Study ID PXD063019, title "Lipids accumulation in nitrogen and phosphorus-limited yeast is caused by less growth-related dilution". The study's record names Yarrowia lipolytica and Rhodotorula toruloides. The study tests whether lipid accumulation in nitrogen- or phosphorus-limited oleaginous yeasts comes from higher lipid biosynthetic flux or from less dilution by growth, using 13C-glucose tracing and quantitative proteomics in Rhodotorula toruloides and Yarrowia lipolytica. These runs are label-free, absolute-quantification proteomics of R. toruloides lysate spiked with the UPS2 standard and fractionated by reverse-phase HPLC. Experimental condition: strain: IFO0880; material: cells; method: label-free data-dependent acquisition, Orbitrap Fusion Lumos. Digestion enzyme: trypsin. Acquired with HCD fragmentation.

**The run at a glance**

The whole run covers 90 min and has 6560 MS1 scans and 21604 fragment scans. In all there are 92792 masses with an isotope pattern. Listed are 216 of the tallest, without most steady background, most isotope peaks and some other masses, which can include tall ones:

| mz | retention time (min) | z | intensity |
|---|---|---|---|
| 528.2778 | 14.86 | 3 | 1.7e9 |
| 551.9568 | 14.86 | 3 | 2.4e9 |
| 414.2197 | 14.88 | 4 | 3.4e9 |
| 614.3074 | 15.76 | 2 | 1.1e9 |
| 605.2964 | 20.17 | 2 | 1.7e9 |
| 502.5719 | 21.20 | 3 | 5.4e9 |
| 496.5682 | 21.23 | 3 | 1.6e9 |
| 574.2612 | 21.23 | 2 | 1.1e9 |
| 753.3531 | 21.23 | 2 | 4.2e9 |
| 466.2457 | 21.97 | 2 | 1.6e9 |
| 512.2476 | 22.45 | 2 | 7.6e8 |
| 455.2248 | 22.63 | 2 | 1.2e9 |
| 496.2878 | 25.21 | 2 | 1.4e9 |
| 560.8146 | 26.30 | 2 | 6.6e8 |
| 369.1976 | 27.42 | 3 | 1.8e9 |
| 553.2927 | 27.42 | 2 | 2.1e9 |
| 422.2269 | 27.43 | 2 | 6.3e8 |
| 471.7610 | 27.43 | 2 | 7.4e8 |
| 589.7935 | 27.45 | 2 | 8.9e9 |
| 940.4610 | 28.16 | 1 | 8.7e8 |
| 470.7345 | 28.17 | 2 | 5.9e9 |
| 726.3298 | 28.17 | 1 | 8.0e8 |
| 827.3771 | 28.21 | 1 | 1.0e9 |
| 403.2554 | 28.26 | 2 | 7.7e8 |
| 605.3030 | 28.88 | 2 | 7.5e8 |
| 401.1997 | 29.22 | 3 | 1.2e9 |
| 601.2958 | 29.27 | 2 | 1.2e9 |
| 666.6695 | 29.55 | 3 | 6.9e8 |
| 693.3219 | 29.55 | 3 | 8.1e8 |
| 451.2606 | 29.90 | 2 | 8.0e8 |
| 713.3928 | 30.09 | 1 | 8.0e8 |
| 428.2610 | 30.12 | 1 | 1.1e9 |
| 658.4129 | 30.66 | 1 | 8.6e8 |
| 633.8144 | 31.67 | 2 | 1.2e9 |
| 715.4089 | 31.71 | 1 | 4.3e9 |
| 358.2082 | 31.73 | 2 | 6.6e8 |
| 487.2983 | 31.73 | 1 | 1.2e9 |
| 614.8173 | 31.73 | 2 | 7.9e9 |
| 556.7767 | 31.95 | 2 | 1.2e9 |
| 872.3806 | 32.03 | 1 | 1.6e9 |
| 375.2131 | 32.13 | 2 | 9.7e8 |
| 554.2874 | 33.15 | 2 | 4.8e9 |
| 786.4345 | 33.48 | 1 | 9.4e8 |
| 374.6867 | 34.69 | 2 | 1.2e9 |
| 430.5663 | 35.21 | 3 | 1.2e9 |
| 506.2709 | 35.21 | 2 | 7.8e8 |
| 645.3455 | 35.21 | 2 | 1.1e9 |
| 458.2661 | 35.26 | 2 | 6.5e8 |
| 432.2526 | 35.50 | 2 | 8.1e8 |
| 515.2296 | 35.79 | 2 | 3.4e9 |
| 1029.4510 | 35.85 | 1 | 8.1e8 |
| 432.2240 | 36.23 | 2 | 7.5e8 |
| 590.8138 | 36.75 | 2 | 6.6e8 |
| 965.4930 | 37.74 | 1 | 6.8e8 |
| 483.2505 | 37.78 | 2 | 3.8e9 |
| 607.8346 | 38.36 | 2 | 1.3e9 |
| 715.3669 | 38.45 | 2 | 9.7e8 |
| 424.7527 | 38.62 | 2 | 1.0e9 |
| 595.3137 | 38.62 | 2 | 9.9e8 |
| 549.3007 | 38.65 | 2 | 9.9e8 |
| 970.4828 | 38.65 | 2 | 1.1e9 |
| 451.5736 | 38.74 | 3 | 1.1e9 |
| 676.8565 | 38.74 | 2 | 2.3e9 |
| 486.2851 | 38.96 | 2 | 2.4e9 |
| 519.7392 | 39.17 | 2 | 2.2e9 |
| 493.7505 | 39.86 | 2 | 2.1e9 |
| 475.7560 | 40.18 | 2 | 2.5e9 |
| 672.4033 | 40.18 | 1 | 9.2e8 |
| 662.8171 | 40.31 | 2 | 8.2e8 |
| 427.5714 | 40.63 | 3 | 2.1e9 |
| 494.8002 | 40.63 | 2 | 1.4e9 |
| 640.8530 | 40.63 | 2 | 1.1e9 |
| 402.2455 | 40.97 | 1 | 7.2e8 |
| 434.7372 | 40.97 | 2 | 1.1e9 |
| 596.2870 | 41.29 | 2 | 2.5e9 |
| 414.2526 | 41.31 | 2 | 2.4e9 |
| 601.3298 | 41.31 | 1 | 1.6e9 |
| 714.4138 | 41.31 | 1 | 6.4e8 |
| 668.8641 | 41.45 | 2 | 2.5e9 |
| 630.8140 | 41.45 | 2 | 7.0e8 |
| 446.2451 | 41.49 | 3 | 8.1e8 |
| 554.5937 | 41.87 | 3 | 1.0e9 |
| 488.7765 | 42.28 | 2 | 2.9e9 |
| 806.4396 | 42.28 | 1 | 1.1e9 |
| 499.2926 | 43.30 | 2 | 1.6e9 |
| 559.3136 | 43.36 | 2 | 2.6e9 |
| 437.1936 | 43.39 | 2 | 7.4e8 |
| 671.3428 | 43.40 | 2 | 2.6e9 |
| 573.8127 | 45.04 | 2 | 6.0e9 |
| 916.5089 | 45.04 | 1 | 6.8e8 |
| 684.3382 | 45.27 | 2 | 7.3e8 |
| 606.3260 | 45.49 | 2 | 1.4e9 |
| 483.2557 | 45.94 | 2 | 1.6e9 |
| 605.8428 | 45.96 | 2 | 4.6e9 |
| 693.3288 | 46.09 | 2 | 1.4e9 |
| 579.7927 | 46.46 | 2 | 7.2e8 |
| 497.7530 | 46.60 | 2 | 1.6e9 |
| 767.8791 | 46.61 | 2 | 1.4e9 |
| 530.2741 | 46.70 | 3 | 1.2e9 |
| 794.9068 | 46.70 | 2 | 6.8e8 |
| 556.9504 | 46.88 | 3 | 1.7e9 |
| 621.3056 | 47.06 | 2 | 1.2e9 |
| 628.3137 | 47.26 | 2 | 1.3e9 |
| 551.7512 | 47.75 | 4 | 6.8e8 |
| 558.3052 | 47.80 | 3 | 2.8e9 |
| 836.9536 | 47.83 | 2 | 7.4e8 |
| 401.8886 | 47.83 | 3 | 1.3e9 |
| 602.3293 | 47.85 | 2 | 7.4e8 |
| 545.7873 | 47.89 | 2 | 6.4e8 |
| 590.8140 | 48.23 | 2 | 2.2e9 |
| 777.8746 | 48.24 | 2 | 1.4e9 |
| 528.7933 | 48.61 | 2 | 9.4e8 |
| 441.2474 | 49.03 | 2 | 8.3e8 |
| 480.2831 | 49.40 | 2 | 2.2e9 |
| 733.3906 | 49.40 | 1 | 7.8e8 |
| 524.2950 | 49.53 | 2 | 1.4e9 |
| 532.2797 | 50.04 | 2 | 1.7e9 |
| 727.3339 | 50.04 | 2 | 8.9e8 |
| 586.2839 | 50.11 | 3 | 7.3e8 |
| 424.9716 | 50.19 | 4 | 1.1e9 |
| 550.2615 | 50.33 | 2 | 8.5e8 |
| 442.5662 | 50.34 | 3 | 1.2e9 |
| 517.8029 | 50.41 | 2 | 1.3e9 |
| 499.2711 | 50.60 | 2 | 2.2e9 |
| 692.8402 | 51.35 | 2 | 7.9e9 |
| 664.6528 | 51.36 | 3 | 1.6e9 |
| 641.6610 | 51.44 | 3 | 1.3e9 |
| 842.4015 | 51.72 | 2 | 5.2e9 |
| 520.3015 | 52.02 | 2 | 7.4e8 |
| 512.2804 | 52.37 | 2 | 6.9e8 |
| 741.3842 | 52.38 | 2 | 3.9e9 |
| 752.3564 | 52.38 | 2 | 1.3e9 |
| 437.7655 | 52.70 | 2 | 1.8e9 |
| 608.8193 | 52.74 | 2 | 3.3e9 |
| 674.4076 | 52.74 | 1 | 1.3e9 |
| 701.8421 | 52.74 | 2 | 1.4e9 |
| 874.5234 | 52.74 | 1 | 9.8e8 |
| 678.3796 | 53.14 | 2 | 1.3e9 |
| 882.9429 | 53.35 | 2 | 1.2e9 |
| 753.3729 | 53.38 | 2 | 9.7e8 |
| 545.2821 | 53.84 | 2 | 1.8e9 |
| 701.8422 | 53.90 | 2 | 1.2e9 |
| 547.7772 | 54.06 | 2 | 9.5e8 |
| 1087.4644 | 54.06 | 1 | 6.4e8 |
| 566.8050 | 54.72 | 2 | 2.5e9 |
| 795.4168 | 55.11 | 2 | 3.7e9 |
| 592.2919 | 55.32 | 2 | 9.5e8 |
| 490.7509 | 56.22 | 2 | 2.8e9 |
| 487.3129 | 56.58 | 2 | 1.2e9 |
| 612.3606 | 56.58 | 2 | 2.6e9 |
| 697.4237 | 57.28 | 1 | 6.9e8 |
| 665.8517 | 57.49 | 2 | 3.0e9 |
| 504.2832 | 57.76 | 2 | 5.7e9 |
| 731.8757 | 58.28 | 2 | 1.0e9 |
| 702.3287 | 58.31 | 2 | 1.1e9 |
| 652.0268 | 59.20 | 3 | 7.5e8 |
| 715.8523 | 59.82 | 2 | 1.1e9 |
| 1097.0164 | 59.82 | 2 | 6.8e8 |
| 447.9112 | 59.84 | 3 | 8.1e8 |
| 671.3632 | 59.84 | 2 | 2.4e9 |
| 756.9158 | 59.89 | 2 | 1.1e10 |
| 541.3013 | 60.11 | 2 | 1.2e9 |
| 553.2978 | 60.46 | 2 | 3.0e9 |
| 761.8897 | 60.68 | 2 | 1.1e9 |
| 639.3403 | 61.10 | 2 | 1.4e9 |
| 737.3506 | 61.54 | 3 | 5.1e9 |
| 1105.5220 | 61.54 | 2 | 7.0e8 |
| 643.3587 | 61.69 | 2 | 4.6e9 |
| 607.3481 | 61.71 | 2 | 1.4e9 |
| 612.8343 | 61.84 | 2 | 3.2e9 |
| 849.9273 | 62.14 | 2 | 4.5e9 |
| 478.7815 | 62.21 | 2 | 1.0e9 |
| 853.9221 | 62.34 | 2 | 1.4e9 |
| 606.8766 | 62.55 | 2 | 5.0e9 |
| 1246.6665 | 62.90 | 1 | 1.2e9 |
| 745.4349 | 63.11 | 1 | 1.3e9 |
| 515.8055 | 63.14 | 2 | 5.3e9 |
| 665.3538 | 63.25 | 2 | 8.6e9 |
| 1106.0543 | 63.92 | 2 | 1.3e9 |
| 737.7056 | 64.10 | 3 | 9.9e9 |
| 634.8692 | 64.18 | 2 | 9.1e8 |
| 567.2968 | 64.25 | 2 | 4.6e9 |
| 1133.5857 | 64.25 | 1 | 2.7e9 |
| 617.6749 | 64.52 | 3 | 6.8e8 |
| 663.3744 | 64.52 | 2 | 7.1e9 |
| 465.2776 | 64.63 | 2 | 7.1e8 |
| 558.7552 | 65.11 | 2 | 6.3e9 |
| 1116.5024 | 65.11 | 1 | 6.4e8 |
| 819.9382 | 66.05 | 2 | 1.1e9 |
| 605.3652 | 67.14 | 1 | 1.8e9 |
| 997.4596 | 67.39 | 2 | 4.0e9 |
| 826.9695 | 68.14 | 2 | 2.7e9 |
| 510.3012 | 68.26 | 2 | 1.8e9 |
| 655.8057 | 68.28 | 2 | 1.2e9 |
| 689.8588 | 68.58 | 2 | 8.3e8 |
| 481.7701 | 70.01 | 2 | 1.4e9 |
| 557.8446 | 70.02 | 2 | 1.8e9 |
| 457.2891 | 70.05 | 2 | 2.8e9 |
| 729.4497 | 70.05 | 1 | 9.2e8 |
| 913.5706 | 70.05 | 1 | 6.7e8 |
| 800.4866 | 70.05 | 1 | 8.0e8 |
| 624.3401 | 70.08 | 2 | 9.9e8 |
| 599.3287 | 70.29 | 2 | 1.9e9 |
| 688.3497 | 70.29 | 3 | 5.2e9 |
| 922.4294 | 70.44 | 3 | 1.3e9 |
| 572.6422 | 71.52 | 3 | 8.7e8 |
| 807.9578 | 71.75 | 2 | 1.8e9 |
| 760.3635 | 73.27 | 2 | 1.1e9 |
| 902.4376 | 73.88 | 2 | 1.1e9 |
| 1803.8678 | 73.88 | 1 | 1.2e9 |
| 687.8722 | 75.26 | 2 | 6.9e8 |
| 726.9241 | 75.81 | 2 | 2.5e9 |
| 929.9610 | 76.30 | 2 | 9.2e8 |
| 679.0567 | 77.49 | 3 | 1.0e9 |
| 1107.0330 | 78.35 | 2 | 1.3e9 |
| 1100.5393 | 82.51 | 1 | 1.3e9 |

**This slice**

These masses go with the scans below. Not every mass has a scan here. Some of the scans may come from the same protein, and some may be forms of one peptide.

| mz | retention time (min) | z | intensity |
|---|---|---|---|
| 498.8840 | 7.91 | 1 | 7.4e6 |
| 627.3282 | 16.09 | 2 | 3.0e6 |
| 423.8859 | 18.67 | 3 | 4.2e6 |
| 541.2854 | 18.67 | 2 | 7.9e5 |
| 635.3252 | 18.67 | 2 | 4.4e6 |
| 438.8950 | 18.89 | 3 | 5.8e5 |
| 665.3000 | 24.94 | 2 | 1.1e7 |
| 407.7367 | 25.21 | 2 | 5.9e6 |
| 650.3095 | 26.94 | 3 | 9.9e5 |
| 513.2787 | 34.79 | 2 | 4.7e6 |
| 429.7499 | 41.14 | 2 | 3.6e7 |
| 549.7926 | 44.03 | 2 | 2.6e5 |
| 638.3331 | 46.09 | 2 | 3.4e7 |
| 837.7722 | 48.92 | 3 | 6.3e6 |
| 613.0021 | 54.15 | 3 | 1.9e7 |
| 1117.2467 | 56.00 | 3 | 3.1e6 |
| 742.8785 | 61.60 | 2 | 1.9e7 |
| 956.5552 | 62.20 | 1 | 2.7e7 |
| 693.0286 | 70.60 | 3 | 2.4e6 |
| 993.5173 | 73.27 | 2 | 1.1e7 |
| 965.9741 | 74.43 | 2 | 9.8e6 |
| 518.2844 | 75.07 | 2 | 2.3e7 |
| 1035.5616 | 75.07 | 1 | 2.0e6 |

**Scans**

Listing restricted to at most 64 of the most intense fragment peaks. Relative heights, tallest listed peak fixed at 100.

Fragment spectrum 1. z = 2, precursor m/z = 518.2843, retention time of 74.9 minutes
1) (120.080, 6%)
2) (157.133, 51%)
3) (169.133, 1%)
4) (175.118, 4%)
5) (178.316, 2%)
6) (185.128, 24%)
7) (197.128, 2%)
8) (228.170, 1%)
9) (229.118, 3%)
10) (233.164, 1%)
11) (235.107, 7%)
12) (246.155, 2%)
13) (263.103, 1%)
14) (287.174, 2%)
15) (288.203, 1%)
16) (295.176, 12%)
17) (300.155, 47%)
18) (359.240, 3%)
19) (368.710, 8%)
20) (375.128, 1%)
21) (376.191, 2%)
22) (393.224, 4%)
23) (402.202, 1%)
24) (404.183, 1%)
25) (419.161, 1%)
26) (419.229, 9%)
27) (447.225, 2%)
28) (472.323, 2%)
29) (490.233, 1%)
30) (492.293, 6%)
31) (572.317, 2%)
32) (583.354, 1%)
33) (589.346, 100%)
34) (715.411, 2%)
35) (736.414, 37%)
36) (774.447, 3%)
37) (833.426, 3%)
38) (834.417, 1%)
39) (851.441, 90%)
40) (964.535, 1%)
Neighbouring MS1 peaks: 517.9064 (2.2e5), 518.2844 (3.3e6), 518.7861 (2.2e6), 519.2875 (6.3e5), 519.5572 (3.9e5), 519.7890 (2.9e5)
Interpreted peaks: 120.08 [imm(F)]; 157.13 [a2]; 169.13 [int(PV-CO)]; 175.12 [y1]; 185.13 [b2]; 197.13 [int(PV)]; 229.12 [int(LD)]; 235.11 [int(DF-CO)]; 246.16 [y2]; 263.10 [int(DF)]; 295.18 [y5++]; 300.16 [b3]; 368.71 [y6++]; 393.22 [y3]; 419.23 [a4]; 447.23 [b4]; 492.29 [y4]; 572.32 [y5-NH3]; 589.35 [y5]; 736.41 [y6]; 833.43 [y7-H2O]; 834.42 [y7-NH3]; 851.44 [y7]
Peptide: ALDFPVFAR, probability 0.99
Source protein: Ribonuclease E inhibitor RraA/Dimethylmenaquinone methyltransferase domain containing protein (Rt10032_c16g5714, A0A511KMX6)

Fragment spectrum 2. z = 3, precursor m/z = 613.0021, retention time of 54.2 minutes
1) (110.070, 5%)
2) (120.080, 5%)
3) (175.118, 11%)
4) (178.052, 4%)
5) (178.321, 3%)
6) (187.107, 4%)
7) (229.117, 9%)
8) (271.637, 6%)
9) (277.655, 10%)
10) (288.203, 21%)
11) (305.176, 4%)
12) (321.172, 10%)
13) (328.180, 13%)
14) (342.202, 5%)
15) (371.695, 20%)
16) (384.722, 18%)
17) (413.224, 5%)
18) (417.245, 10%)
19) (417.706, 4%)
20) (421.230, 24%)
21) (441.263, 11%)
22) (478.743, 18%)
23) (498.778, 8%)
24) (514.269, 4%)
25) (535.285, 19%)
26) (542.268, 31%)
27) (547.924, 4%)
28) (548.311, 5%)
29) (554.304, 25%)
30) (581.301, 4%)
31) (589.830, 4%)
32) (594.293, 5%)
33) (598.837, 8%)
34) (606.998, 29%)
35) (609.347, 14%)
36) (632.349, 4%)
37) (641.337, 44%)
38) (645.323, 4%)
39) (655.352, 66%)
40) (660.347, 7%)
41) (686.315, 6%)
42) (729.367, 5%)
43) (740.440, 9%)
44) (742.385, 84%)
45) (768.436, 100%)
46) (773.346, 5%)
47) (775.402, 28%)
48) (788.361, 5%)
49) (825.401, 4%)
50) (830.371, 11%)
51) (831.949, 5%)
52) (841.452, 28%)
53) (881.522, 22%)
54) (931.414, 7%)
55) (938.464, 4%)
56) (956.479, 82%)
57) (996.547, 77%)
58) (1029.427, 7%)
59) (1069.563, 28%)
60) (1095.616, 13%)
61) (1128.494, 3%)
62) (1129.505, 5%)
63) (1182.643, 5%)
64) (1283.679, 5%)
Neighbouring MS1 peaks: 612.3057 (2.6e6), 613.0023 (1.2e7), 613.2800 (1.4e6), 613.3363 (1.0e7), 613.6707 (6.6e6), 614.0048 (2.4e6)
Interpreted peaks: 110.07 [imm(H)]; 175.12 [y1]; 229.12 [int(ID)]; 271.64 [b4++]; 277.66 [y4++]; 288.20 [y2]; 321.17 [y5++]; 328.18 [b5++]; 342.20 [int(LID)]; 371.70 [y6++]; 384.72 [b6++]; 413.22 [b3]; 417.25 [y3]; 421.23 [y7++]; 441.26 [b7++]; 478.74 [y8++]; 498.78 [b8++]; 514.27 [a4]; 535.29 [y9++]; 542.27 [b4]; 548.31 [b9++]; 554.30 [y4]; 589.83 [b10-H2O++]; 598.84 [b10++]; 607.00 [precursor-H2O+++]; 641.34 [y5]; 655.35 [b5]; 740.44 [a6]; 742.39 [y6]; 768.44 [b6]; 775.40 [b13++]; 831.95 [b14++]; 841.45 [y7]; 881.52 [b7]; 938.46 [y8-H2O]; 956.48 [y8]; 996.55 [b8]; 1069.56 [y9]; 1095.62 [b9]; 1182.64 [y10]
Peptide: RQQELLIDVTSHEIR, probability 0.99
Source protein: histidine kinase (FGENESH: predicted gene_1.16, A0A0K3C6R1)

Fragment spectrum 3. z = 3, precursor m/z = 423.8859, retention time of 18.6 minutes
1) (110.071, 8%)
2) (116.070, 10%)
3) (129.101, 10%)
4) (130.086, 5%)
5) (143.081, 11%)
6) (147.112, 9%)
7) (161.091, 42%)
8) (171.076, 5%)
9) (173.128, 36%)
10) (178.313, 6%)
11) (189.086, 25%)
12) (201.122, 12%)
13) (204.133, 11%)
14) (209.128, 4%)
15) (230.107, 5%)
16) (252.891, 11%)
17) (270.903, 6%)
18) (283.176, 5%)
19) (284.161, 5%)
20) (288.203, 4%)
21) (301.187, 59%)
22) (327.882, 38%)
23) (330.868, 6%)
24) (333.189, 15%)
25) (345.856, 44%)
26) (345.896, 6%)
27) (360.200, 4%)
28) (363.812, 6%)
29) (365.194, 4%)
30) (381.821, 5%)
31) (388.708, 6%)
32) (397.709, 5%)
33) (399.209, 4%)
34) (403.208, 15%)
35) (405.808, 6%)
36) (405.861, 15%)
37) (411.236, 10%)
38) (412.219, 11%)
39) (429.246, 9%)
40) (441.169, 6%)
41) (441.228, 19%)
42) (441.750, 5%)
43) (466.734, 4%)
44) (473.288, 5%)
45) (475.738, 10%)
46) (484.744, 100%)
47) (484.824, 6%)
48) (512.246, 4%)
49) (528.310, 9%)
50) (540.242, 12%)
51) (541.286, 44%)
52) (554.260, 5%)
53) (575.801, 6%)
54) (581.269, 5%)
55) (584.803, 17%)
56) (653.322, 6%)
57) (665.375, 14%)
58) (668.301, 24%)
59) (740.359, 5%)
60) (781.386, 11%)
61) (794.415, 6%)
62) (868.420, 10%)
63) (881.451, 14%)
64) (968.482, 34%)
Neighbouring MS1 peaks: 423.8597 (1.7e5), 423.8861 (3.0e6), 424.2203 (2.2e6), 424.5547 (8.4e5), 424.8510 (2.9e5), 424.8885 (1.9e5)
Interpreted peaks: 110.07 [imm(H)]; 129.10 [y1-H2O]; 130.09 [y1-NH3]; 147.11 [y1]; 161.09 [a2]; 171.08 [b2-H2O]; 173.13 [int(SI-CO)]; 189.09 [b2]; 201.12 [int(SI)]; 204.13 [y2]; 283.18 [y3-H2O]; 284.16 [b3-H2O]; 301.19 [y3]; 333.19 [y6++]; 365.19 [int(HVQ)]; 388.71 [y7-H2O++]; 397.71 [y7++]; 411.24 [y4-H2O]; 412.22 [y4-NH3]; 429.25 [y4]; 441.23 [y8++]; 475.74 [y9-H2O++]; 484.74 [y9++]; 528.31 [y5]; 541.29 [y10++]; 575.80 [y11-H2O++]; 584.80 [y11++]; 665.38 [y6]; 794.42 [y7]; 881.45 [y8]; 968.48 [y9]
Peptide: TSISSEHVQPGK, probability 0.99
Source protein: tRNA (adenine(58)-N(1))-methyltransferase catalytic subunit TRM61 (FGENESH: predicted gene_15.177, A0A0K3CRD0)

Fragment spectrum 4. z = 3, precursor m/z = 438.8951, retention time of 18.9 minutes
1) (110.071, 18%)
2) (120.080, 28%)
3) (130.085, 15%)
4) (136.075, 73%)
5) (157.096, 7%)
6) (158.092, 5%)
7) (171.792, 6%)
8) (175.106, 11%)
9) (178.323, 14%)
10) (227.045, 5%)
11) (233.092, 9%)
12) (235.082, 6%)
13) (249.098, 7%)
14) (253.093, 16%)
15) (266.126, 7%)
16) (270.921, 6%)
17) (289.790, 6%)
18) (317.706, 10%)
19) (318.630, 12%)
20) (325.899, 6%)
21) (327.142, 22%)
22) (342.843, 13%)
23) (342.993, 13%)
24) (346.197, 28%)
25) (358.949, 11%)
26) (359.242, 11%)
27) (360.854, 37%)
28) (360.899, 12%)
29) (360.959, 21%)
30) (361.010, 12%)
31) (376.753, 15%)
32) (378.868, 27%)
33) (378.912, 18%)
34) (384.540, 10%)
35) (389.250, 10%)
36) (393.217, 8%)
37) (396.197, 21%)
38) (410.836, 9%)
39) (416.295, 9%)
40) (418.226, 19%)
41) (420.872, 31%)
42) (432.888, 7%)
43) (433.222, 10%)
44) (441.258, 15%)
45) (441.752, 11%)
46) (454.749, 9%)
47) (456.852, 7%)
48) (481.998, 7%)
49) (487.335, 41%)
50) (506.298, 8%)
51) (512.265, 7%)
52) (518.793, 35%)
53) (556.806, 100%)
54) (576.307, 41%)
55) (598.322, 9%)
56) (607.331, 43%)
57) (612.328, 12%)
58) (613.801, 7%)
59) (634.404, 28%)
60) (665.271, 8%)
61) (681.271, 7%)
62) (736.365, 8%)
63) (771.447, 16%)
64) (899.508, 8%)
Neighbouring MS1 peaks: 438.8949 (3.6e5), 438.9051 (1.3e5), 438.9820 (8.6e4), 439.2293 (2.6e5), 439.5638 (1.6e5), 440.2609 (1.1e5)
Interpreted peaks: 110.07 [imm(H)]; 120.08 [imm(F)]; 130.09 [y1-NH3]; 136.08 [imm(Y)]; 317.71 [y5++]; 346.20 [y8+++]; 384.54 [y9+++]; 416.30 [y3]; 432.89 [precursor-H2O+++]; 433.22 [precursor-NH3+++]; 441.75 [y7-NH3++]; 487.34 [y4]; 518.79 [y8++]; 576.31 [y9++]; 634.40 [y5]; 681.27 [b5]; 899.51 [y7]
Peptide: YDHQHFALRK, probability 0.95
Source protein: BY PROTMAP: gi|630343015|ref|XP_007860808.1| ANTH-domain-containing protein [Gloeophyllum trabeum ATCC 11539] gi|521730305|gb|EPQ60388.1| ANTH-domain-containing protein [Gloeophyllum trabeum ATCC 1... (FGENESH: predicted gene_5.306, A0A0K3CEC7)

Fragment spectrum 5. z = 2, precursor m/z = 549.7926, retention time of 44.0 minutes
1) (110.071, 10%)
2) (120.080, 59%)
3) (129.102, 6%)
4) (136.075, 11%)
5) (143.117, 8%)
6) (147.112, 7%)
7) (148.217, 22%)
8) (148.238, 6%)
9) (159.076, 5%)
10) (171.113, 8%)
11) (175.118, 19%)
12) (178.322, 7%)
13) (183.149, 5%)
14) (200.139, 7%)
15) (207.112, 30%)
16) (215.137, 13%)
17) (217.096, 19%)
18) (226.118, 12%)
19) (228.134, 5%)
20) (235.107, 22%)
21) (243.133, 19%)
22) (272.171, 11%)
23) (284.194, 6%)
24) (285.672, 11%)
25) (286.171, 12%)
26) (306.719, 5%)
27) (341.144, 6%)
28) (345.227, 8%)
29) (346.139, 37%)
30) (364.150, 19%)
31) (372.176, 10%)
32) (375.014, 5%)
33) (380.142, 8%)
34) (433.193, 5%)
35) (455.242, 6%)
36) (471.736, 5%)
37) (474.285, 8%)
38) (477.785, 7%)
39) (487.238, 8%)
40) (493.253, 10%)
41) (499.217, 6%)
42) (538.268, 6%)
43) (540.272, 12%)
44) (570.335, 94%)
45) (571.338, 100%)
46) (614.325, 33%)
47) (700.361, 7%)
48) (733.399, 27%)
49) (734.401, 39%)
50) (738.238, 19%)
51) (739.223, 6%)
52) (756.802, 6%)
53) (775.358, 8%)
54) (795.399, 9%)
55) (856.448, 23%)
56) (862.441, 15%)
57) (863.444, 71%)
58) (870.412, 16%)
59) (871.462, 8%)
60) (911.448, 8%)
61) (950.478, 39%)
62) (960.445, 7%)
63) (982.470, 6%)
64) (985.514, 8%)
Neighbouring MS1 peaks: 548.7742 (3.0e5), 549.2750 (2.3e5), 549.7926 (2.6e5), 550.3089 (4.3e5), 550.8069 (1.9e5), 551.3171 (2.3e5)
Interpreted peaks: 175.12 [y1]; 215.14 [a2]; 243.13 [b2]; 372.18 [b3]; 493.25 [y8++]; 614.33 [y5]; 856.45 [y7]; 985.51 [y8]
Peptide: LEELPQVDR, probability 0.60
Source protein: BY PROTMAP: gi|472581798|gb|EMS19513.1| cation diffusion facilitator [Rhodosporidium toruloides NP11] gi|647402534|emb|CDR48767.1| RHTO0S20e00958g1_1 [Rhodosporidium toruloides] (FGENESH: predicted gene_15.37, A0A0K3CR05), if the peptide is right
Further peaks fit a co-eluting peptide: FSEYPQLGR/2 at m/z 548.77, with 235.11 [b2]; 345.23 [y3]; 364.15 [b3]; 570.34 [y5]; 733.40 [y6]; 862.44 [y7]

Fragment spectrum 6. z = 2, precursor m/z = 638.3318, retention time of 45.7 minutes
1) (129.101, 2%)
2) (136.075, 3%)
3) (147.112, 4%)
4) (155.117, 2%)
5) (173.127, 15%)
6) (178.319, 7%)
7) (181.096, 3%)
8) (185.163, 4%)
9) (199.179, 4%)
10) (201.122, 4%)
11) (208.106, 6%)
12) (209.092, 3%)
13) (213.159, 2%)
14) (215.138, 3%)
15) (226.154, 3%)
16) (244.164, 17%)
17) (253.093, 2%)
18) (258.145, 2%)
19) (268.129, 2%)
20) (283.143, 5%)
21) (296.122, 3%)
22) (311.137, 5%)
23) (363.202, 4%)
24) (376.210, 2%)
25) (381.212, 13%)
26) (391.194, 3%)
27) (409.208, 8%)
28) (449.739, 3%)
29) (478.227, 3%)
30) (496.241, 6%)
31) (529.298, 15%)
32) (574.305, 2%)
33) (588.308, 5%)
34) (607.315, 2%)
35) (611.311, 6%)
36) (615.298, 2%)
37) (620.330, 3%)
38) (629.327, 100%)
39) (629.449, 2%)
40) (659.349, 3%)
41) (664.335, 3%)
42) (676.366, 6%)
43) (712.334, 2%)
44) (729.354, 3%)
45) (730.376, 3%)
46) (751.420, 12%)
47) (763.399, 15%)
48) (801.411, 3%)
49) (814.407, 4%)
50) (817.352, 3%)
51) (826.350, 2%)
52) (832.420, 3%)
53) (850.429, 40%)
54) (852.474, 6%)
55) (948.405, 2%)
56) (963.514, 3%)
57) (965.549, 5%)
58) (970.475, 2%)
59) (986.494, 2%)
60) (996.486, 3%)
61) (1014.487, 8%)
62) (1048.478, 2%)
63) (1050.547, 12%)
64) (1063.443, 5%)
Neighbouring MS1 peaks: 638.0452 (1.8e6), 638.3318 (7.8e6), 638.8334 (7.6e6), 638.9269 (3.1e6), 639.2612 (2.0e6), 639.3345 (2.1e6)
Interpreted peaks: 129.10 [y1-H2O]; 147.11 [y1]; 173.13 [int(SI-CO)]; 201.12 [int(SI)]; 208.11 [b2-H2O]; 209.09 [b2-NH3]; 226.15 [y2-H2O]; 244.16 [y2]; 296.12 [b3-NH3]; 409.21 [b4-NH3]; 496.24 [b5-NH3]; 529.30 [y5]; 574.31 [y11++]; 629.33 [precursor-H2O++]; 676.37 [y6]; 729.35 [b7-H2O]; 763.40 [y7]; 832.42 [y8-H2O]; 850.43 [y8]; 963.51 [y9]; 1014.49 [b10-H2O]; 1050.55 [y10]
Peptide: QPSISSFPSTPK, probability 0.99
Source protein: BY PROTMAP: gi|472585147|gb|EMS22713.1| protein of gelsolin famlily [Rhodosporidium toruloides NP11] gi|647400088|emb|CDR45193.1| RHTO0S10e06546g1_1 [Rhodosporidium toruloides] (FGENESH: predicted gene_6.133, A0A0K3CFR5)

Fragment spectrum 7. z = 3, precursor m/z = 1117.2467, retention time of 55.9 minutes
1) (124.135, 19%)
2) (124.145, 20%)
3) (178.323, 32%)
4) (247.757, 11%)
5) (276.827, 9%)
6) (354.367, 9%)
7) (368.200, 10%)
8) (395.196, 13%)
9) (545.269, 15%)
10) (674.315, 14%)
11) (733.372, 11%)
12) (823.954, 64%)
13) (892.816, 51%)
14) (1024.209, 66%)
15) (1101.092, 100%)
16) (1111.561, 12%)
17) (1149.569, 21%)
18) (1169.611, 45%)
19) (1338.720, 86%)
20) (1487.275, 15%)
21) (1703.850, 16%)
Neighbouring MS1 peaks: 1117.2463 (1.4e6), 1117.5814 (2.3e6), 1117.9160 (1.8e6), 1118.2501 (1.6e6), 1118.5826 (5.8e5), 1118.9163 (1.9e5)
Interpreted peaks: 395.20 [int(PPAE)]; 545.27 [b6]; 674.32 [b7]; 823.95 [y15++]; 1024.21 [y29+++]; 1101.09 [y21++]; 1111.56 [precursor-NH3+++]; 1149.57 [b11]; 1169.61 [y22++]; 1338.72 [y25++]; 1487.28 [y28++]; 1703.85 [b17]
Peptide: (-17.03)-QPAPPAEPLQHPAGSIEPPATRPVQTPTQPTR, probability 0.60
Source protein: BY PROTMAP: gi|472585147|gb|EMS22713.1| protein of gelsolin famlily [Rhodosporidium toruloides NP11] gi|647400088|emb|CDR45193.1| RHTO0S10e06546g1_1 [Rhodosporidium toruloides] (FGENESH: predicted gene_6.133, A0A0K3CFR5), if the peptide is right

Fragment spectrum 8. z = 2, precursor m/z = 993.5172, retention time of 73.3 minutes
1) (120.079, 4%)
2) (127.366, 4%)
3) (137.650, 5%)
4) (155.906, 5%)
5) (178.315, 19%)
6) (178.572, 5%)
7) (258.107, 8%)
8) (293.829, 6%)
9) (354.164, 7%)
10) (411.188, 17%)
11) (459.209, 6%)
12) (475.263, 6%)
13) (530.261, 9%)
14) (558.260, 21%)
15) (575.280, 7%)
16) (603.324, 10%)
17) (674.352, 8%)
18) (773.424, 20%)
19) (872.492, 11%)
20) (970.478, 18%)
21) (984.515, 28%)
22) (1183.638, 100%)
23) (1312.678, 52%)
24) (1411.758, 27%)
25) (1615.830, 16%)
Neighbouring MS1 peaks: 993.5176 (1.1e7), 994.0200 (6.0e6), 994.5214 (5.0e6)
Interpreted peaks: 120.08 [imm(F)]; 258.11 [b2]; 354.16 [b3-NH3]; 411.19 [b4-NH3]; 475.26 [y4]; 558.26 [b5-NH3]; 575.28 [b5]; 603.32 [y5]; 674.35 [b6]; 773.42 [y7]; 872.49 [y8]; 984.52 [precursor-H2O++]; 1183.64 [y11]; 1312.68 [y12]; 1411.76 [y13]; 1615.83 [y15]
Peptide: QELGFVEPDVVGIQAQTR, probability 0.99
Source protein: BY PROTMAP: gi|472585658|gb|EMS23209.1| Ras GTPase-activating protein [Rhodosporidium toruloides NP11] gi|647400654|emb|CDR46321.1| RHTO0S12e02960g1_1 [Rhodosporidium toruloides] (FGENESH: predicted gene_14.141, A0A0K3CQH9)

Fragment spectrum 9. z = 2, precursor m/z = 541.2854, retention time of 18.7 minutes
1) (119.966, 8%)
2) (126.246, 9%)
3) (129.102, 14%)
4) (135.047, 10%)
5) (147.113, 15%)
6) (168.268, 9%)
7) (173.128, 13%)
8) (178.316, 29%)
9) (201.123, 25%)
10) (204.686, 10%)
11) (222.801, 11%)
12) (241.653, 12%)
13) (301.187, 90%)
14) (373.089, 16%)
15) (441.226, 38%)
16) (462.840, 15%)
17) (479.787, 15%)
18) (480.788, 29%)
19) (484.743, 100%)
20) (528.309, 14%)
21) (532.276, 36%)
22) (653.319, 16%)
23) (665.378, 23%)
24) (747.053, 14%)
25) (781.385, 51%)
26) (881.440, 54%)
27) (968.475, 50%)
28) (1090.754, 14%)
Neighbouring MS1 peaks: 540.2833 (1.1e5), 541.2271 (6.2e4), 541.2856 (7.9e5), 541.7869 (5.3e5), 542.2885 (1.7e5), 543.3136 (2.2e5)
Relative to scan 3, the neutral mass is about 188.08 Da lighter. The two peak together, so the shorter may have broken off the longer in the ion source. Shared peaks include that scan's y1, y3, y5, y6, y8, y8++, y9 and y9++.
Interpreted peaks: 129.10 [y1-H2O]; 147.11 [y1]; 173.13 [a2]; 201.12 [b2]; 301.19 [y3]; 441.23 [y8++]; 484.74 [y9++]; 528.31 [y5]; 532.28 [precursor-H2O++]; 653.32 [b6]; 665.38 [y6]; 781.39 [b7]; 881.44 [y8]; 968.48 [y9]
Peptide: ISSEHVQPGK, probability 0.99
Source protein: tRNA (adenine(58)-N(1))-methyltransferase catalytic subunit TRM61 (FGENESH: predicted gene_15.177, A0A0K3CRD0)

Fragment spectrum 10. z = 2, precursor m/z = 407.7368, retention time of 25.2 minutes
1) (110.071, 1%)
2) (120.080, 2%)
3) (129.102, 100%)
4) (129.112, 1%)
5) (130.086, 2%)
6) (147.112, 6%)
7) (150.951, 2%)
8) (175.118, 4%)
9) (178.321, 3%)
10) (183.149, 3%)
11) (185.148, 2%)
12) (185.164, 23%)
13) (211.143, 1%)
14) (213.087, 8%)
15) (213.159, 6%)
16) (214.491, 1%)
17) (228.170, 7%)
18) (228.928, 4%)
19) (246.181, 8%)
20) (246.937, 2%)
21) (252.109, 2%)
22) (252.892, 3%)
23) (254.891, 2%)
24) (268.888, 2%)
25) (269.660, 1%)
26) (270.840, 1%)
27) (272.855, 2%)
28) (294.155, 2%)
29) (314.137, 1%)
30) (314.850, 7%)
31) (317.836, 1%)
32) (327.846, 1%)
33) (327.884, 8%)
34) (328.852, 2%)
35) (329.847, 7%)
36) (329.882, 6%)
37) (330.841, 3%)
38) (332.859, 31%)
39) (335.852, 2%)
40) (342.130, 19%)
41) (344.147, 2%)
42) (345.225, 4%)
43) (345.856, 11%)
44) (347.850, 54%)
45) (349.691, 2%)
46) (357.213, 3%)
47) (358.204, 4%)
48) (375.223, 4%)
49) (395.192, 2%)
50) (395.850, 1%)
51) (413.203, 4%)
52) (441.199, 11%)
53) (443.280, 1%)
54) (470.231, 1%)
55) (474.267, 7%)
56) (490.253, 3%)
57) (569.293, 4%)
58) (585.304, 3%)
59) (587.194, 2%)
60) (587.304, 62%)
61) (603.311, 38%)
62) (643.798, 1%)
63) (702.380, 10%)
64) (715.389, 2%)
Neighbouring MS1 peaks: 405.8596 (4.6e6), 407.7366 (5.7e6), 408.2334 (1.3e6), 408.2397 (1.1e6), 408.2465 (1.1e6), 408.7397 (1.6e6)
Interpreted peaks: -
Peptide: unassigned

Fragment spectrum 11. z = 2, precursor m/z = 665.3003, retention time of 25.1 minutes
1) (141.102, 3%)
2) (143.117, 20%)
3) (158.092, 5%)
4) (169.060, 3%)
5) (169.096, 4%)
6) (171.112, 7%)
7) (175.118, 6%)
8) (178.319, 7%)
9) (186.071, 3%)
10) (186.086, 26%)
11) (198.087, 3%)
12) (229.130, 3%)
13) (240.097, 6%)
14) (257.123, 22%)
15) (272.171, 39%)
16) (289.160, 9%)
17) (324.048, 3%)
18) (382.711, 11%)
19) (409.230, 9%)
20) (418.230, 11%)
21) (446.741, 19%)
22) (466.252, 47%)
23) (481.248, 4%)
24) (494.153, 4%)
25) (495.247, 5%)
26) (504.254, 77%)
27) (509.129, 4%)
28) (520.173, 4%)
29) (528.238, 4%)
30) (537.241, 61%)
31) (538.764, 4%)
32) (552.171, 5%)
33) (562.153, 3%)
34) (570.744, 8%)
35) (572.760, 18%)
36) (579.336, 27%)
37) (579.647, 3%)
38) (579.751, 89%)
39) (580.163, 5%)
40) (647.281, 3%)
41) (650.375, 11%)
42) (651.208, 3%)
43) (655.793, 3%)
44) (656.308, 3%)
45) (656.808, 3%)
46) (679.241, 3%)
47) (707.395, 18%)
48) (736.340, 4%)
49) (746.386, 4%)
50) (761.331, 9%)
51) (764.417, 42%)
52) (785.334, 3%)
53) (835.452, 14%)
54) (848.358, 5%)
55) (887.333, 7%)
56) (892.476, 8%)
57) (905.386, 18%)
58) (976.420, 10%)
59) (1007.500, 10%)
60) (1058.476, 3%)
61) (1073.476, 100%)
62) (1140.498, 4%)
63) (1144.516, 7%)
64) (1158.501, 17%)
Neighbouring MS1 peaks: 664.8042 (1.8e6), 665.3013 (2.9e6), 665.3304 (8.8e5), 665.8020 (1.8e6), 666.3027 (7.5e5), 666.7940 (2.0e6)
Interpreted peaks: 158.09 [a2]; 169.06 [b2-NH3]; 175.12 [y1]; 186.09 [b2]; 229.13 [a3]; 240.10 [b3-NH3]; 257.12 [b3]; 289.16 [y2]; 528.24 [y11-H2O++]; 537.24 [y11++]; 572.76 [y12++]; 647.28 [y5]; 761.33 [y7]; 848.36 [y8]; 905.39 [y9]; 976.42 [y10]; 1073.48 [y11]; 1144.52 [y12]
Peptide: NAAPAGSGGWGDNR, probability 0.99
Source protein: Uncharacterized protein (AAT19DRAFT_9769, A0A2T0A0X9)

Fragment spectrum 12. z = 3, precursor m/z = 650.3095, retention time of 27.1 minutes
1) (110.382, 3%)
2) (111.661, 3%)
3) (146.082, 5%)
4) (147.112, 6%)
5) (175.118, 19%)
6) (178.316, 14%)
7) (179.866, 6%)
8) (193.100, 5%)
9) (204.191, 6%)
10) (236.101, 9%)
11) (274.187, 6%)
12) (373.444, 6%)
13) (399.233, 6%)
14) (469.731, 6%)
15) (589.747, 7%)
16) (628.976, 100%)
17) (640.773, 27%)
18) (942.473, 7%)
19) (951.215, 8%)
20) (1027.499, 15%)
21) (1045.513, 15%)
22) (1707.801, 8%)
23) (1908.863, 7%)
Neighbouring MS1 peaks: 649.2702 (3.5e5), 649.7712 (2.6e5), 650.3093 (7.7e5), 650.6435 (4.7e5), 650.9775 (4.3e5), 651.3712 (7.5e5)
Interpreted peaks: -
Peptide: not identified

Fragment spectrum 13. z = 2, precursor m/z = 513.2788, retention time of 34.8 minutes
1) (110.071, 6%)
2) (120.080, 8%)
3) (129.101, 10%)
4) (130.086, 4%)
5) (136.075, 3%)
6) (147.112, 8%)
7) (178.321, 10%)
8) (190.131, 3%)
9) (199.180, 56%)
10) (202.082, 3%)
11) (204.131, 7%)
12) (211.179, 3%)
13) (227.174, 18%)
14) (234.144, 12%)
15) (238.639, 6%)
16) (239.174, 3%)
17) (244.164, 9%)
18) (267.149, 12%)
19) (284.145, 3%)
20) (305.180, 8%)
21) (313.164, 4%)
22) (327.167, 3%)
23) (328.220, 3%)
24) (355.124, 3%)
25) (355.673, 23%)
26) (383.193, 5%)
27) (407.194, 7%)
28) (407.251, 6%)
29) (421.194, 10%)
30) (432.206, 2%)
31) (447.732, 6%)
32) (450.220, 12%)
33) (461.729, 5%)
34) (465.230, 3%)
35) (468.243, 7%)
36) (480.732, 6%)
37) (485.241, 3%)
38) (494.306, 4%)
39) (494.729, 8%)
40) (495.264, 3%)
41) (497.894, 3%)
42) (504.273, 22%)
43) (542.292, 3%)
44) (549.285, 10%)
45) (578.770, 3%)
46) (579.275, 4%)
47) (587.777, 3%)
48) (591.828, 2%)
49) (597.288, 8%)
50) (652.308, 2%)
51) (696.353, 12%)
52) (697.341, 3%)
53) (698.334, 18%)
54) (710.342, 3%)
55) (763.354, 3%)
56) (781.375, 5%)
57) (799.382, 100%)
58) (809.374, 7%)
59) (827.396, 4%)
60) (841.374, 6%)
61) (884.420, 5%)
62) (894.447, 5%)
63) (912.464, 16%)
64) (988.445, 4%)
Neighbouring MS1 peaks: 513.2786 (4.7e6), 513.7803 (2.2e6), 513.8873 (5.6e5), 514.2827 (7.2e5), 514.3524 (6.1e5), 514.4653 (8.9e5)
Interpreted peaks: 129.10 [y1-H2O]; 130.09 [y1-NH3]; 136.08 [imm(Y)]; 147.11 [y1]; 199.18 [a2]; 204.13 [y2]; 227.17 [b2]; 305.18 [y3]; 328.22 [b3]; 447.73 [y8-H2O++]; 468.24 [y4]; 504.27 [precursor-H2O++]; 579.28 [y5-H2O]; 597.29 [y5]; 698.33 [y6]; 781.38 [y7-H2O]; 799.38 [y7]; 894.45 [y8-H2O]; 912.46 [y8]
Peptide: LLTTEYTGK, probability 0.99
Source protein: BY PROTMAP: gi|472585442|gb|EMS22996.1| extracelular serine carboxypeptidase [Rhodosporidium toruloides NP11] gi|647399444|emb|CDR44228.1| RHTO0S09e01442g1_1 [Rhodosporidium toruloides] (FGENESH: predicted gene_11.282, A0A0K3CN78)

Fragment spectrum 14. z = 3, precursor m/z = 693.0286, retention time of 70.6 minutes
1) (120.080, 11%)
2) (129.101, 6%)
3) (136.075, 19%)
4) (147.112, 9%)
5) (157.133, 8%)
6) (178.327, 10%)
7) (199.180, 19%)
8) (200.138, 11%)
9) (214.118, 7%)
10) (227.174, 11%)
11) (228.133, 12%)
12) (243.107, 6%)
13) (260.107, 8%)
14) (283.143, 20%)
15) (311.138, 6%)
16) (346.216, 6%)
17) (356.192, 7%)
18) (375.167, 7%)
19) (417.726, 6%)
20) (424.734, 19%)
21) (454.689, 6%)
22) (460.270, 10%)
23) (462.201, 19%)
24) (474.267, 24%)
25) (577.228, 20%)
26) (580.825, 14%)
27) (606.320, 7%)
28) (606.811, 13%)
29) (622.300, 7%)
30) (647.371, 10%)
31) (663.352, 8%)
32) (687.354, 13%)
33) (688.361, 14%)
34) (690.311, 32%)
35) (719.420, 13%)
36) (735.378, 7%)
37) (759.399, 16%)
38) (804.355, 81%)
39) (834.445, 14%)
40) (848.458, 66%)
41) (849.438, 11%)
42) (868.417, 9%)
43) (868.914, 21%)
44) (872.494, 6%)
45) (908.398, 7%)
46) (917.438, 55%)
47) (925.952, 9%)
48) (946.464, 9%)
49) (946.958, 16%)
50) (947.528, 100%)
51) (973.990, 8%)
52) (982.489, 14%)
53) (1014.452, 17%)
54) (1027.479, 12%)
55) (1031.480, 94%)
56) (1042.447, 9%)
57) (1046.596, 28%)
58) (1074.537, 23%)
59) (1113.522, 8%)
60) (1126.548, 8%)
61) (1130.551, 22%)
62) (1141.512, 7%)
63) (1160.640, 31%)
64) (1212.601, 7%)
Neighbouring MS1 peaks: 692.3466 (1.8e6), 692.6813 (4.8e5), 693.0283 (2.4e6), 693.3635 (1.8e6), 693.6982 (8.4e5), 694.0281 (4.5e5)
Interpreted peaks: 129.10 [y1-H2O]; 147.11 [y1]; 199.18 [a2]; 200.14 [int(NL-CO)]; 214.12 [int(VN)]; 227.17 [b2]; 228.13 [int(NL)]; 375.17 [y2]; 424.73 [b8++]; 462.20 [y3]; 474.27 [b9++]; 577.23 [y4]; 580.83 [b11++]; 687.35 [precursor-NH3+++]; 690.31 [y5]; 719.42 [b7]; 804.36 [y6]; 848.46 [b8]; 917.44 [y7]; 925.95 [y16++]; 947.53 [b9]; 973.99 [y17-NH3++]; 982.49 [y17++]; 1014.45 [y8-NH3]; 1031.48 [y8]; 1046.60 [b10]; 1113.52 [y9-NH3]; 1130.55 [y9]; 1160.64 [b11]; 1212.60 [y10-NH3]
Peptide: ILQAHGVEVVNLNLDSC(+125.05)K, probability 0.99
Source protein: Cytosine deaminase (FGENESH: predicted gene_6.73, A0A0K3CFL8)

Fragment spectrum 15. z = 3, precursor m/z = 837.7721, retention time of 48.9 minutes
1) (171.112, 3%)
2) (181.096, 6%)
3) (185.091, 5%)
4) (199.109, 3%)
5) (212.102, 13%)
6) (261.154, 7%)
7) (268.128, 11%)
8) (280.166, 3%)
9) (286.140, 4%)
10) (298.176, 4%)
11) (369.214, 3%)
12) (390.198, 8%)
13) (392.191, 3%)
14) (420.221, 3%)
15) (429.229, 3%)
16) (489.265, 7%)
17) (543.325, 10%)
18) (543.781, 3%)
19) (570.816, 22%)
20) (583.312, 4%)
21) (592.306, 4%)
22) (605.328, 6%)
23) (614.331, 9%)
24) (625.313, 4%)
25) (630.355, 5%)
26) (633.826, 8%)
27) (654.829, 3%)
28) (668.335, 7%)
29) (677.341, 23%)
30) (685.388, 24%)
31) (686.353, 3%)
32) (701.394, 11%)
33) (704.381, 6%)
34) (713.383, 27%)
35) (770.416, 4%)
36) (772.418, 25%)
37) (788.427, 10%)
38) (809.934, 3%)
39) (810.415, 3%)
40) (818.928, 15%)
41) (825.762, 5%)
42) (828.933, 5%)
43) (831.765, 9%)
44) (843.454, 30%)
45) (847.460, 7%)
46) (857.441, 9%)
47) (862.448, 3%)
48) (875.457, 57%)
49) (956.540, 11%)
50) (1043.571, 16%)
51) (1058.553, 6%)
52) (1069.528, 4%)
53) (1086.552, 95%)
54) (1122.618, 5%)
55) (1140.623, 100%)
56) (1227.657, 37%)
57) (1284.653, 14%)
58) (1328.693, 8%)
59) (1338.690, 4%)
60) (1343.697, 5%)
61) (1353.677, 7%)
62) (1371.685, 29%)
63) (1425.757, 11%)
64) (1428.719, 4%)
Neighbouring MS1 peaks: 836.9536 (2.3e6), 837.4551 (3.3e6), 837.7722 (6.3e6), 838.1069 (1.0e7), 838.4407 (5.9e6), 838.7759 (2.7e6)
Interpreted peaks: 171.11 [int(PT-CO)]; 181.10 [int(PT-H2O)]; 185.09 [int(SP)]; 199.11 [int(PT)]; 212.10 [int(PN)]; 261.15 [y3]; 268.13 [int(PTS-H2O)]; 280.17 [int(PSL-H2O)]; 286.14 [int(PTS)]; 298.18 [int(PSL)]; 369.21 [int(PSLA)]; 390.20 [y4]; 429.23 [b9-H2O++]; 489.27 [y5]; 543.33 [b5]; 543.78 [b11++]; 570.82 [y12++]; 583.31 [int(PTSPSL)]; 592.31 [b12++]; 605.33 [y13-H2O++]; 614.33 [y13++]; 630.36 [b6]; 633.83 [b13-H2O++]; 677.34 [b14-H2O++]; 685.39 [y7]; 701.39 [b7]; 704.38 [y15-H2O++]; 713.38 [y15++]; 772.42 [y8]; 788.43 [b8]; 810.42 [y17-NH3++]; 818.93 [y17++]; 831.77 [precursor-H2O+++]; 843.45 [y9]; 847.46 [a9]; 857.44 [b9-H2O]; 862.45 [y18++]; 875.46 [b9]; 956.54 [y10]; 1043.57 [y11]; 1058.55 [a11]; 1069.53 [b11-NH3]; 1086.55 [b11]; 1122.62 [y12-H2O]; 1140.62 [y12]; 1227.66 [y13]; 1284.65 [b13]; 1328.69 [y14]; 1343.70 [a14]; 1353.68 [b14-H2O]; 1371.69 [b14]; 1425.76 [y15]
Peptide: RTSVVSASSPNPTSPSLASPVVEGGK, probability 0.99
Source protein: BY PROTMAP: gi|342319120|gb|EGU11071.1| PH domain-containing protein [Rhodotorula glutinis ATCC 204091] (FGENESH: predicted gene_3.80, A0A0K3CA95)

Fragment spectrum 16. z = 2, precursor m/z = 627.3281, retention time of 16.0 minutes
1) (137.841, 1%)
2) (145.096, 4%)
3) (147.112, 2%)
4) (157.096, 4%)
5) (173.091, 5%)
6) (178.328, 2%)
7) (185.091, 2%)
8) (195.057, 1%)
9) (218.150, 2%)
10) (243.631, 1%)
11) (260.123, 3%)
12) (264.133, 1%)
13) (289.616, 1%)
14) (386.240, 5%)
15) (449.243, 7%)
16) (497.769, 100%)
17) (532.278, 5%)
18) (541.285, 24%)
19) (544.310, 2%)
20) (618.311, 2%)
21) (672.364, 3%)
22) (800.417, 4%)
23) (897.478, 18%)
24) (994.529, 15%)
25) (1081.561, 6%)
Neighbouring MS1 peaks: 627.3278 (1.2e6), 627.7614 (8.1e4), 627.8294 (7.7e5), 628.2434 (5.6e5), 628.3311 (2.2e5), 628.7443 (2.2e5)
Interpreted peaks: 145.10 [a2]; 147.11 [y1]; 157.10 [int(SP-CO)]; 173.09 [b2]; 185.09 [int(SP)]; 218.15 [y2]; 260.12 [b3]; 386.24 [y4]; 449.24 [y9++]; 497.77 [y10++]; 532.28 [y11-H2O++]; 541.29 [y11++]; 544.31 [y6]; 672.36 [y7]; 800.42 [y8]; 897.48 [y9]; 994.53 [y10]; 1081.56 [y11]
Peptide: TASPPQQSAPAAK, probability 0.99
Source protein: BY PROTMAP: gi|472585147|gb|EMS22713.1| protein of gelsolin famlily [Rhodosporidium toruloides NP11] gi|647400088|emb|CDR45193.1| RHTO0S10e06546g1_1 [Rhodosporidium toruloides] (FGENESH: predicted gene_6.133, A0A0K3CFR5)

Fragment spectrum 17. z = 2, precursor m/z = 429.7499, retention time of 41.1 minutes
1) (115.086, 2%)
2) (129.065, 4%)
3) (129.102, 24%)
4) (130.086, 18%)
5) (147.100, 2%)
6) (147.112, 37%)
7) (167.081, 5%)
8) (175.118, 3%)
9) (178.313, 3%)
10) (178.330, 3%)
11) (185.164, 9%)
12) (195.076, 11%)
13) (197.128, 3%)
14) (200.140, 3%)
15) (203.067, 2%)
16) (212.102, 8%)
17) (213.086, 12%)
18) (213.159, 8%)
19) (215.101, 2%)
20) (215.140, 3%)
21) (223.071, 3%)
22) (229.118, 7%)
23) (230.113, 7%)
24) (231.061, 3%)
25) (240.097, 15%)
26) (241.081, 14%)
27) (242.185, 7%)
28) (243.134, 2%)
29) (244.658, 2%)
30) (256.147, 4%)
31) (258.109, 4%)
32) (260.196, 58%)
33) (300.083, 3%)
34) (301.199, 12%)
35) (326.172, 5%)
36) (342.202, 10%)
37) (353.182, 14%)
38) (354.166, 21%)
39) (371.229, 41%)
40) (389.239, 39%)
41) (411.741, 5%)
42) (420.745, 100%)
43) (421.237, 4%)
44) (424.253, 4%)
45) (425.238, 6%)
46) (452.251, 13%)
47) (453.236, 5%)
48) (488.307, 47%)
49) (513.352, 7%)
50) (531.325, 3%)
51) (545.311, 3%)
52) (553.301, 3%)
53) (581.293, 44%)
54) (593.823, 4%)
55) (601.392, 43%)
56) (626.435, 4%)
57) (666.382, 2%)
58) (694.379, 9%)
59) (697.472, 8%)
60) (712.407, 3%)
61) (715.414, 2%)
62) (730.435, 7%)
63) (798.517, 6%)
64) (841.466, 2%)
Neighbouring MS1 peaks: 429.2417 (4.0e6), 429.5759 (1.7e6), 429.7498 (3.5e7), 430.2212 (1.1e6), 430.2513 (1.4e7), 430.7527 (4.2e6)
Interpreted peaks: 129.10 [y1-H2O]; 130.09 [y1-NH3]; 147.11 [y1]; 185.16 [int(IV-CO)]; 213.16 [int(IV)]; 215.14 [int(EI-CO)]; 229.12 [int(VE)]; 230.11 [a2]; 240.10 [b2-H2O]; 241.08 [b2-NH3]; 242.19 [y2-H2O]; 243.13 [int(EI)]; 244.66 [y4++]; 258.11 [b2]; 260.20 [y2]; 301.20 [y5++]; 342.20 [int(EIV)]; 353.18 [b3-H2O]; 354.17 [b3-NH3]; 371.23 [y3-H2O]; 389.24 [y3]; 420.75 [precursor-H2O++]; 421.24 [precursor-NH3++]; 452.25 [b4-H2O]; 453.24 [b4-NH3]; 488.31 [y4]; 581.29 [b5-H2O]; 601.39 [y5]; 694.38 [b6-H2O]; 730.44 [y6]
Peptide: QEIVELK, probability 0.50 / QELVELK, probability 0.50
Mass alone cannot separate the I and L versions.
Source protein: a variant or close relative of BY PROTMAP: gi|472585658|gb|EMS23209.1| Ras GTPase-activating protein [Rhodosporidium toruloides NP11] gi|647400654|emb|CDR46321.1| RHTO0S12e02960g1_1 [Rhodosporidium toruloides] (FGENESH: predicted gene_14.141, A0A0K3CQH9)

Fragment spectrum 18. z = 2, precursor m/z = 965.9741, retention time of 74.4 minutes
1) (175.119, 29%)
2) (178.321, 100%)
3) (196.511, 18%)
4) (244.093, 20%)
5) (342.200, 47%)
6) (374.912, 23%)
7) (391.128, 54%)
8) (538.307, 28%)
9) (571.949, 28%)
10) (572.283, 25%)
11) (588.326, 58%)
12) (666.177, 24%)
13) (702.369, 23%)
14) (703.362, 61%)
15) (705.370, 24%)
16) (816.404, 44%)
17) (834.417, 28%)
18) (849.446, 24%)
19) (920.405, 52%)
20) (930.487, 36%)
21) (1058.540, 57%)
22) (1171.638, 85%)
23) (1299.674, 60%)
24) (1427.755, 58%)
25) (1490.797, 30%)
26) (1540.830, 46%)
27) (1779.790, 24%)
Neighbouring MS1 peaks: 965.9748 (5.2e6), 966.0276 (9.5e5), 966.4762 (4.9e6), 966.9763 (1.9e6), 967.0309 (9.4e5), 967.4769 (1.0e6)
Interpreted peaks: 175.12 [y1]; 244.09 [b2]; 391.13 [b3]; 588.33 [y4]; 705.37 [y11-H2O++]; 930.49 [y7]; 1058.54 [y8]; 1171.64 [y9]; 1299.67 [y10]; 1427.76 [y11]; 1540.83 [y12]
Peptide: DQM(+15.99)LQQLQDQVNLWR, probability 0.99
Source protein: BY PROTMAP: gi|630343015|ref|XP_007860808.1| ANTH-domain-containing protein [Gloeophyllum trabeum ATCC 11539] gi|521730305|gb|EPQ60388.1| ANTH-domain-containing protein [Gloeophyllum trabeum ATCC 1... (FGENESH: predicted gene_5.306, A0A0K3CEC7)

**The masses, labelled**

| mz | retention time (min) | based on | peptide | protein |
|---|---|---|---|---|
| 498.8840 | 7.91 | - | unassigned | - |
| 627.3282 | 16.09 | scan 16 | TASPPQQSAPAAK | BY PROTMAP: gi|472585147|gb|EMS22713.1| protein of gelsolin famlily [Rhodosporidium toruloides NP11] gi|647400088|emb|CDR45193.1| RHTO0S10e06546g1_1 [Rhodosporidium toruloides] (A0A0K3CFR5) |
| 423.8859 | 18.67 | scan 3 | TSISSEHVQPGK | tRNA (adenine(58)-N(1))-methyltransferase catalytic subunit TRM61 (A0A0K3CRD0) |
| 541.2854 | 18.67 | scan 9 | ISSEHVQPGK | tRNA (adenine(58)-N(1))-methyltransferase catalytic subunit TRM61 (A0A0K3CRD0) |
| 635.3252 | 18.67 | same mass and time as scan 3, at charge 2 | TSISSEHVQPGK | tRNA (adenine(58)-N(1))-methyltransferase catalytic subunit TRM61 (A0A0K3CRD0) |
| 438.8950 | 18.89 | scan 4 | YDHQHFALRK | BY PROTMAP: gi|630343015|ref|XP_007860808.1| ANTH-domain-containing protein [Gloeophyllum trabeum ATCC 11539] gi|521730305|gb|EPQ60388.1| ANTH-domain-containing protein [Gloeophyllum trabeum ATCC 1... (A0A0K3CEC7) |
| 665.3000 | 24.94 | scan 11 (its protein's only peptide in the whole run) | NAAPAGSGGWGDNR | Uncharacterized protein (A0A2T0A0X9) (rests on one peptide) |
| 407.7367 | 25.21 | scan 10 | unassigned | - |
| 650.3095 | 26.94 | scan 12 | unassigned | - |
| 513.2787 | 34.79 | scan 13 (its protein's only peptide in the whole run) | LLTTEYTGK | BY PROTMAP: gi|472585442|gb|EMS22996.1| extracelular serine carboxypeptidase [Rhodosporidium toruloides NP11] gi|647399444|emb|CDR44228.1| RHTO0S09e01442g1_1 [Rhodosporidium toruloides] (A0A0K3CN78) (rests on one peptide) |
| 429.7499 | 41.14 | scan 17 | QEIVELK (I or L uncertain) | a variant or close relative of BY PROTMAP: gi|472585658|gb|EMS23209.1| Ras GTPase-activating protein [Rhodosporidium toruloides NP11] gi|647400654|emb|CDR46321.1| RHTO0S12e02960g1_1 [Rhodosporidium toruloides] (A0A0K3CQH9) |
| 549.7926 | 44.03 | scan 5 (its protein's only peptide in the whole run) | LEELPQVDR (uncertain) | BY PROTMAP: gi|472581798|gb|EMS19513.1| cation diffusion facilitator [Rhodosporidium toruloides NP11] gi|647402534|emb|CDR48767.1| RHTO0S20e00958g1_1 [Rhodosporidium toruloides] (A0A0K3CR05), if the peptide is right (rests on one peptide) |
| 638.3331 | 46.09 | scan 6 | QPSISSFPSTPK | BY PROTMAP: gi|472585147|gb|EMS22713.1| protein of gelsolin famlily [Rhodosporidium toruloides NP11] gi|647400088|emb|CDR45193.1| RHTO0S10e06546g1_1 [Rhodosporidium toruloides] (A0A0K3CFR5) |
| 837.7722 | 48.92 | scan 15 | RTSVVSASSPNPTSPSLASPVVEGGK | BY PROTMAP: gi|342319120|gb|EGU11071.1| PH domain-containing protein [Rhodotorula glutinis ATCC 204091] (A0A0K3CA95) |
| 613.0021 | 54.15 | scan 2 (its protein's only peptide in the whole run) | RQQELLIDVTSHEIR | histidine kinase (A0A0K3C6R1) (rests on one peptide) |
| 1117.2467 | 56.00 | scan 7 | (-17.03)-QPAPPAEPLQHPAGSIEPPATRPVQTPTQPTR (uncertain) | BY PROTMAP: gi|472585147|gb|EMS22713.1| protein of gelsolin famlily [Rhodosporidium toruloides NP11] gi|647400088|emb|CDR45193.1| RHTO0S10e06546g1_1 [Rhodosporidium toruloides] (A0A0K3CFR5), if the peptide is right |
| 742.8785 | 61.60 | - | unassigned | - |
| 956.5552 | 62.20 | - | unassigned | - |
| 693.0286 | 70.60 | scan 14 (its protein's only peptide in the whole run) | ILQAHGVEVVNLNLDSC(+125.05)K | Cytosine deaminase (A0A0K3CFL8) (rests on one peptide) |
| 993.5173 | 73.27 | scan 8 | QELGFVEPDVVGIQAQTR | BY PROTMAP: gi|472585658|gb|EMS23209.1| Ras GTPase-activating protein [Rhodosporidium toruloides NP11] gi|647400654|emb|CDR46321.1| RHTO0S12e02960g1_1 [Rhodosporidium toruloides] (A0A0K3CQH9) |
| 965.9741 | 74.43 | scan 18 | DQM(+15.99)LQQLQDQVNLWR | BY PROTMAP: gi|630343015|ref|XP_007860808.1| ANTH-domain-containing protein [Gloeophyllum trabeum ATCC 11539] gi|521730305|gb|EPQ60388.1| ANTH-domain-containing protein [Gloeophyllum trabeum ATCC 1... (A0A0K3CEC7) |
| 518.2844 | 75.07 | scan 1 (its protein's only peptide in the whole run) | ALDFPVFAR | Ribonuclease E inhibitor RraA/Dimethylmenaquinone methyltransferase domain containing protein (A0A511KMX6) (rests on one peptide) |
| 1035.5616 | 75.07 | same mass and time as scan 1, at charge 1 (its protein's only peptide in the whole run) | ALDFPVFAR | Ribonuclease E inhibitor RraA/Dimethylmenaquinone methyltransferase domain containing protein (A0A511KMX6) (rests on one peptide) |

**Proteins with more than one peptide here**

- Scans 3 and 9: 2 peptides of tRNA (adenine(58)-N(1))-methyltransferase catalytic subunit TRM61 (FGENESH: predicted gene_15.177, A0A0K3CRD0). These scans cover residues 23-34 of its 406 residues.
- Scans 4 and 18: 2 peptides of BY PROTMAP: gi|630343015|ref|XP_007860808.1| ANTH-domain-containing protein [Gloeophyllum trabeum ATCC 11539] gi|521730305|gb|EPQ60388.1| ANTH-domain-containing protein [Gloeophyllum trabeum ATCC 1... (FGENESH: predicted gene_5.306, A0A0K3CEC7). These scans cover residues 257-266 and 449-463 of its 1073 residues.
- Scans 6 and 16: 2 peptides of BY PROTMAP: gi|472585147|gb|EMS22713.1| protein of gelsolin famlily [Rhodosporidium toruloides NP11] gi|647400088|emb|CDR45193.1| RHTO0S10e06546g1_1 [Rhodosporidium toruloides] (FGENESH: predicted gene_6.133, A0A0K3CFR5). These scans cover residues 539-550 and 667-679 of its 1070 residues. Scan 7 may belong here too.
- Scans 8 and 17: 2 peptides of BY PROTMAP: gi|472585658|gb|EMS23209.1| Ras GTPase-activating protein [Rhodosporidium toruloides NP11] gi|647400654|emb|CDR46321.1| RHTO0S12e02960g1_1 [Rhodosporidium toruloides] (FGENESH: predicted gene_14.141, A0A0K3CQH9) or of its close relatives.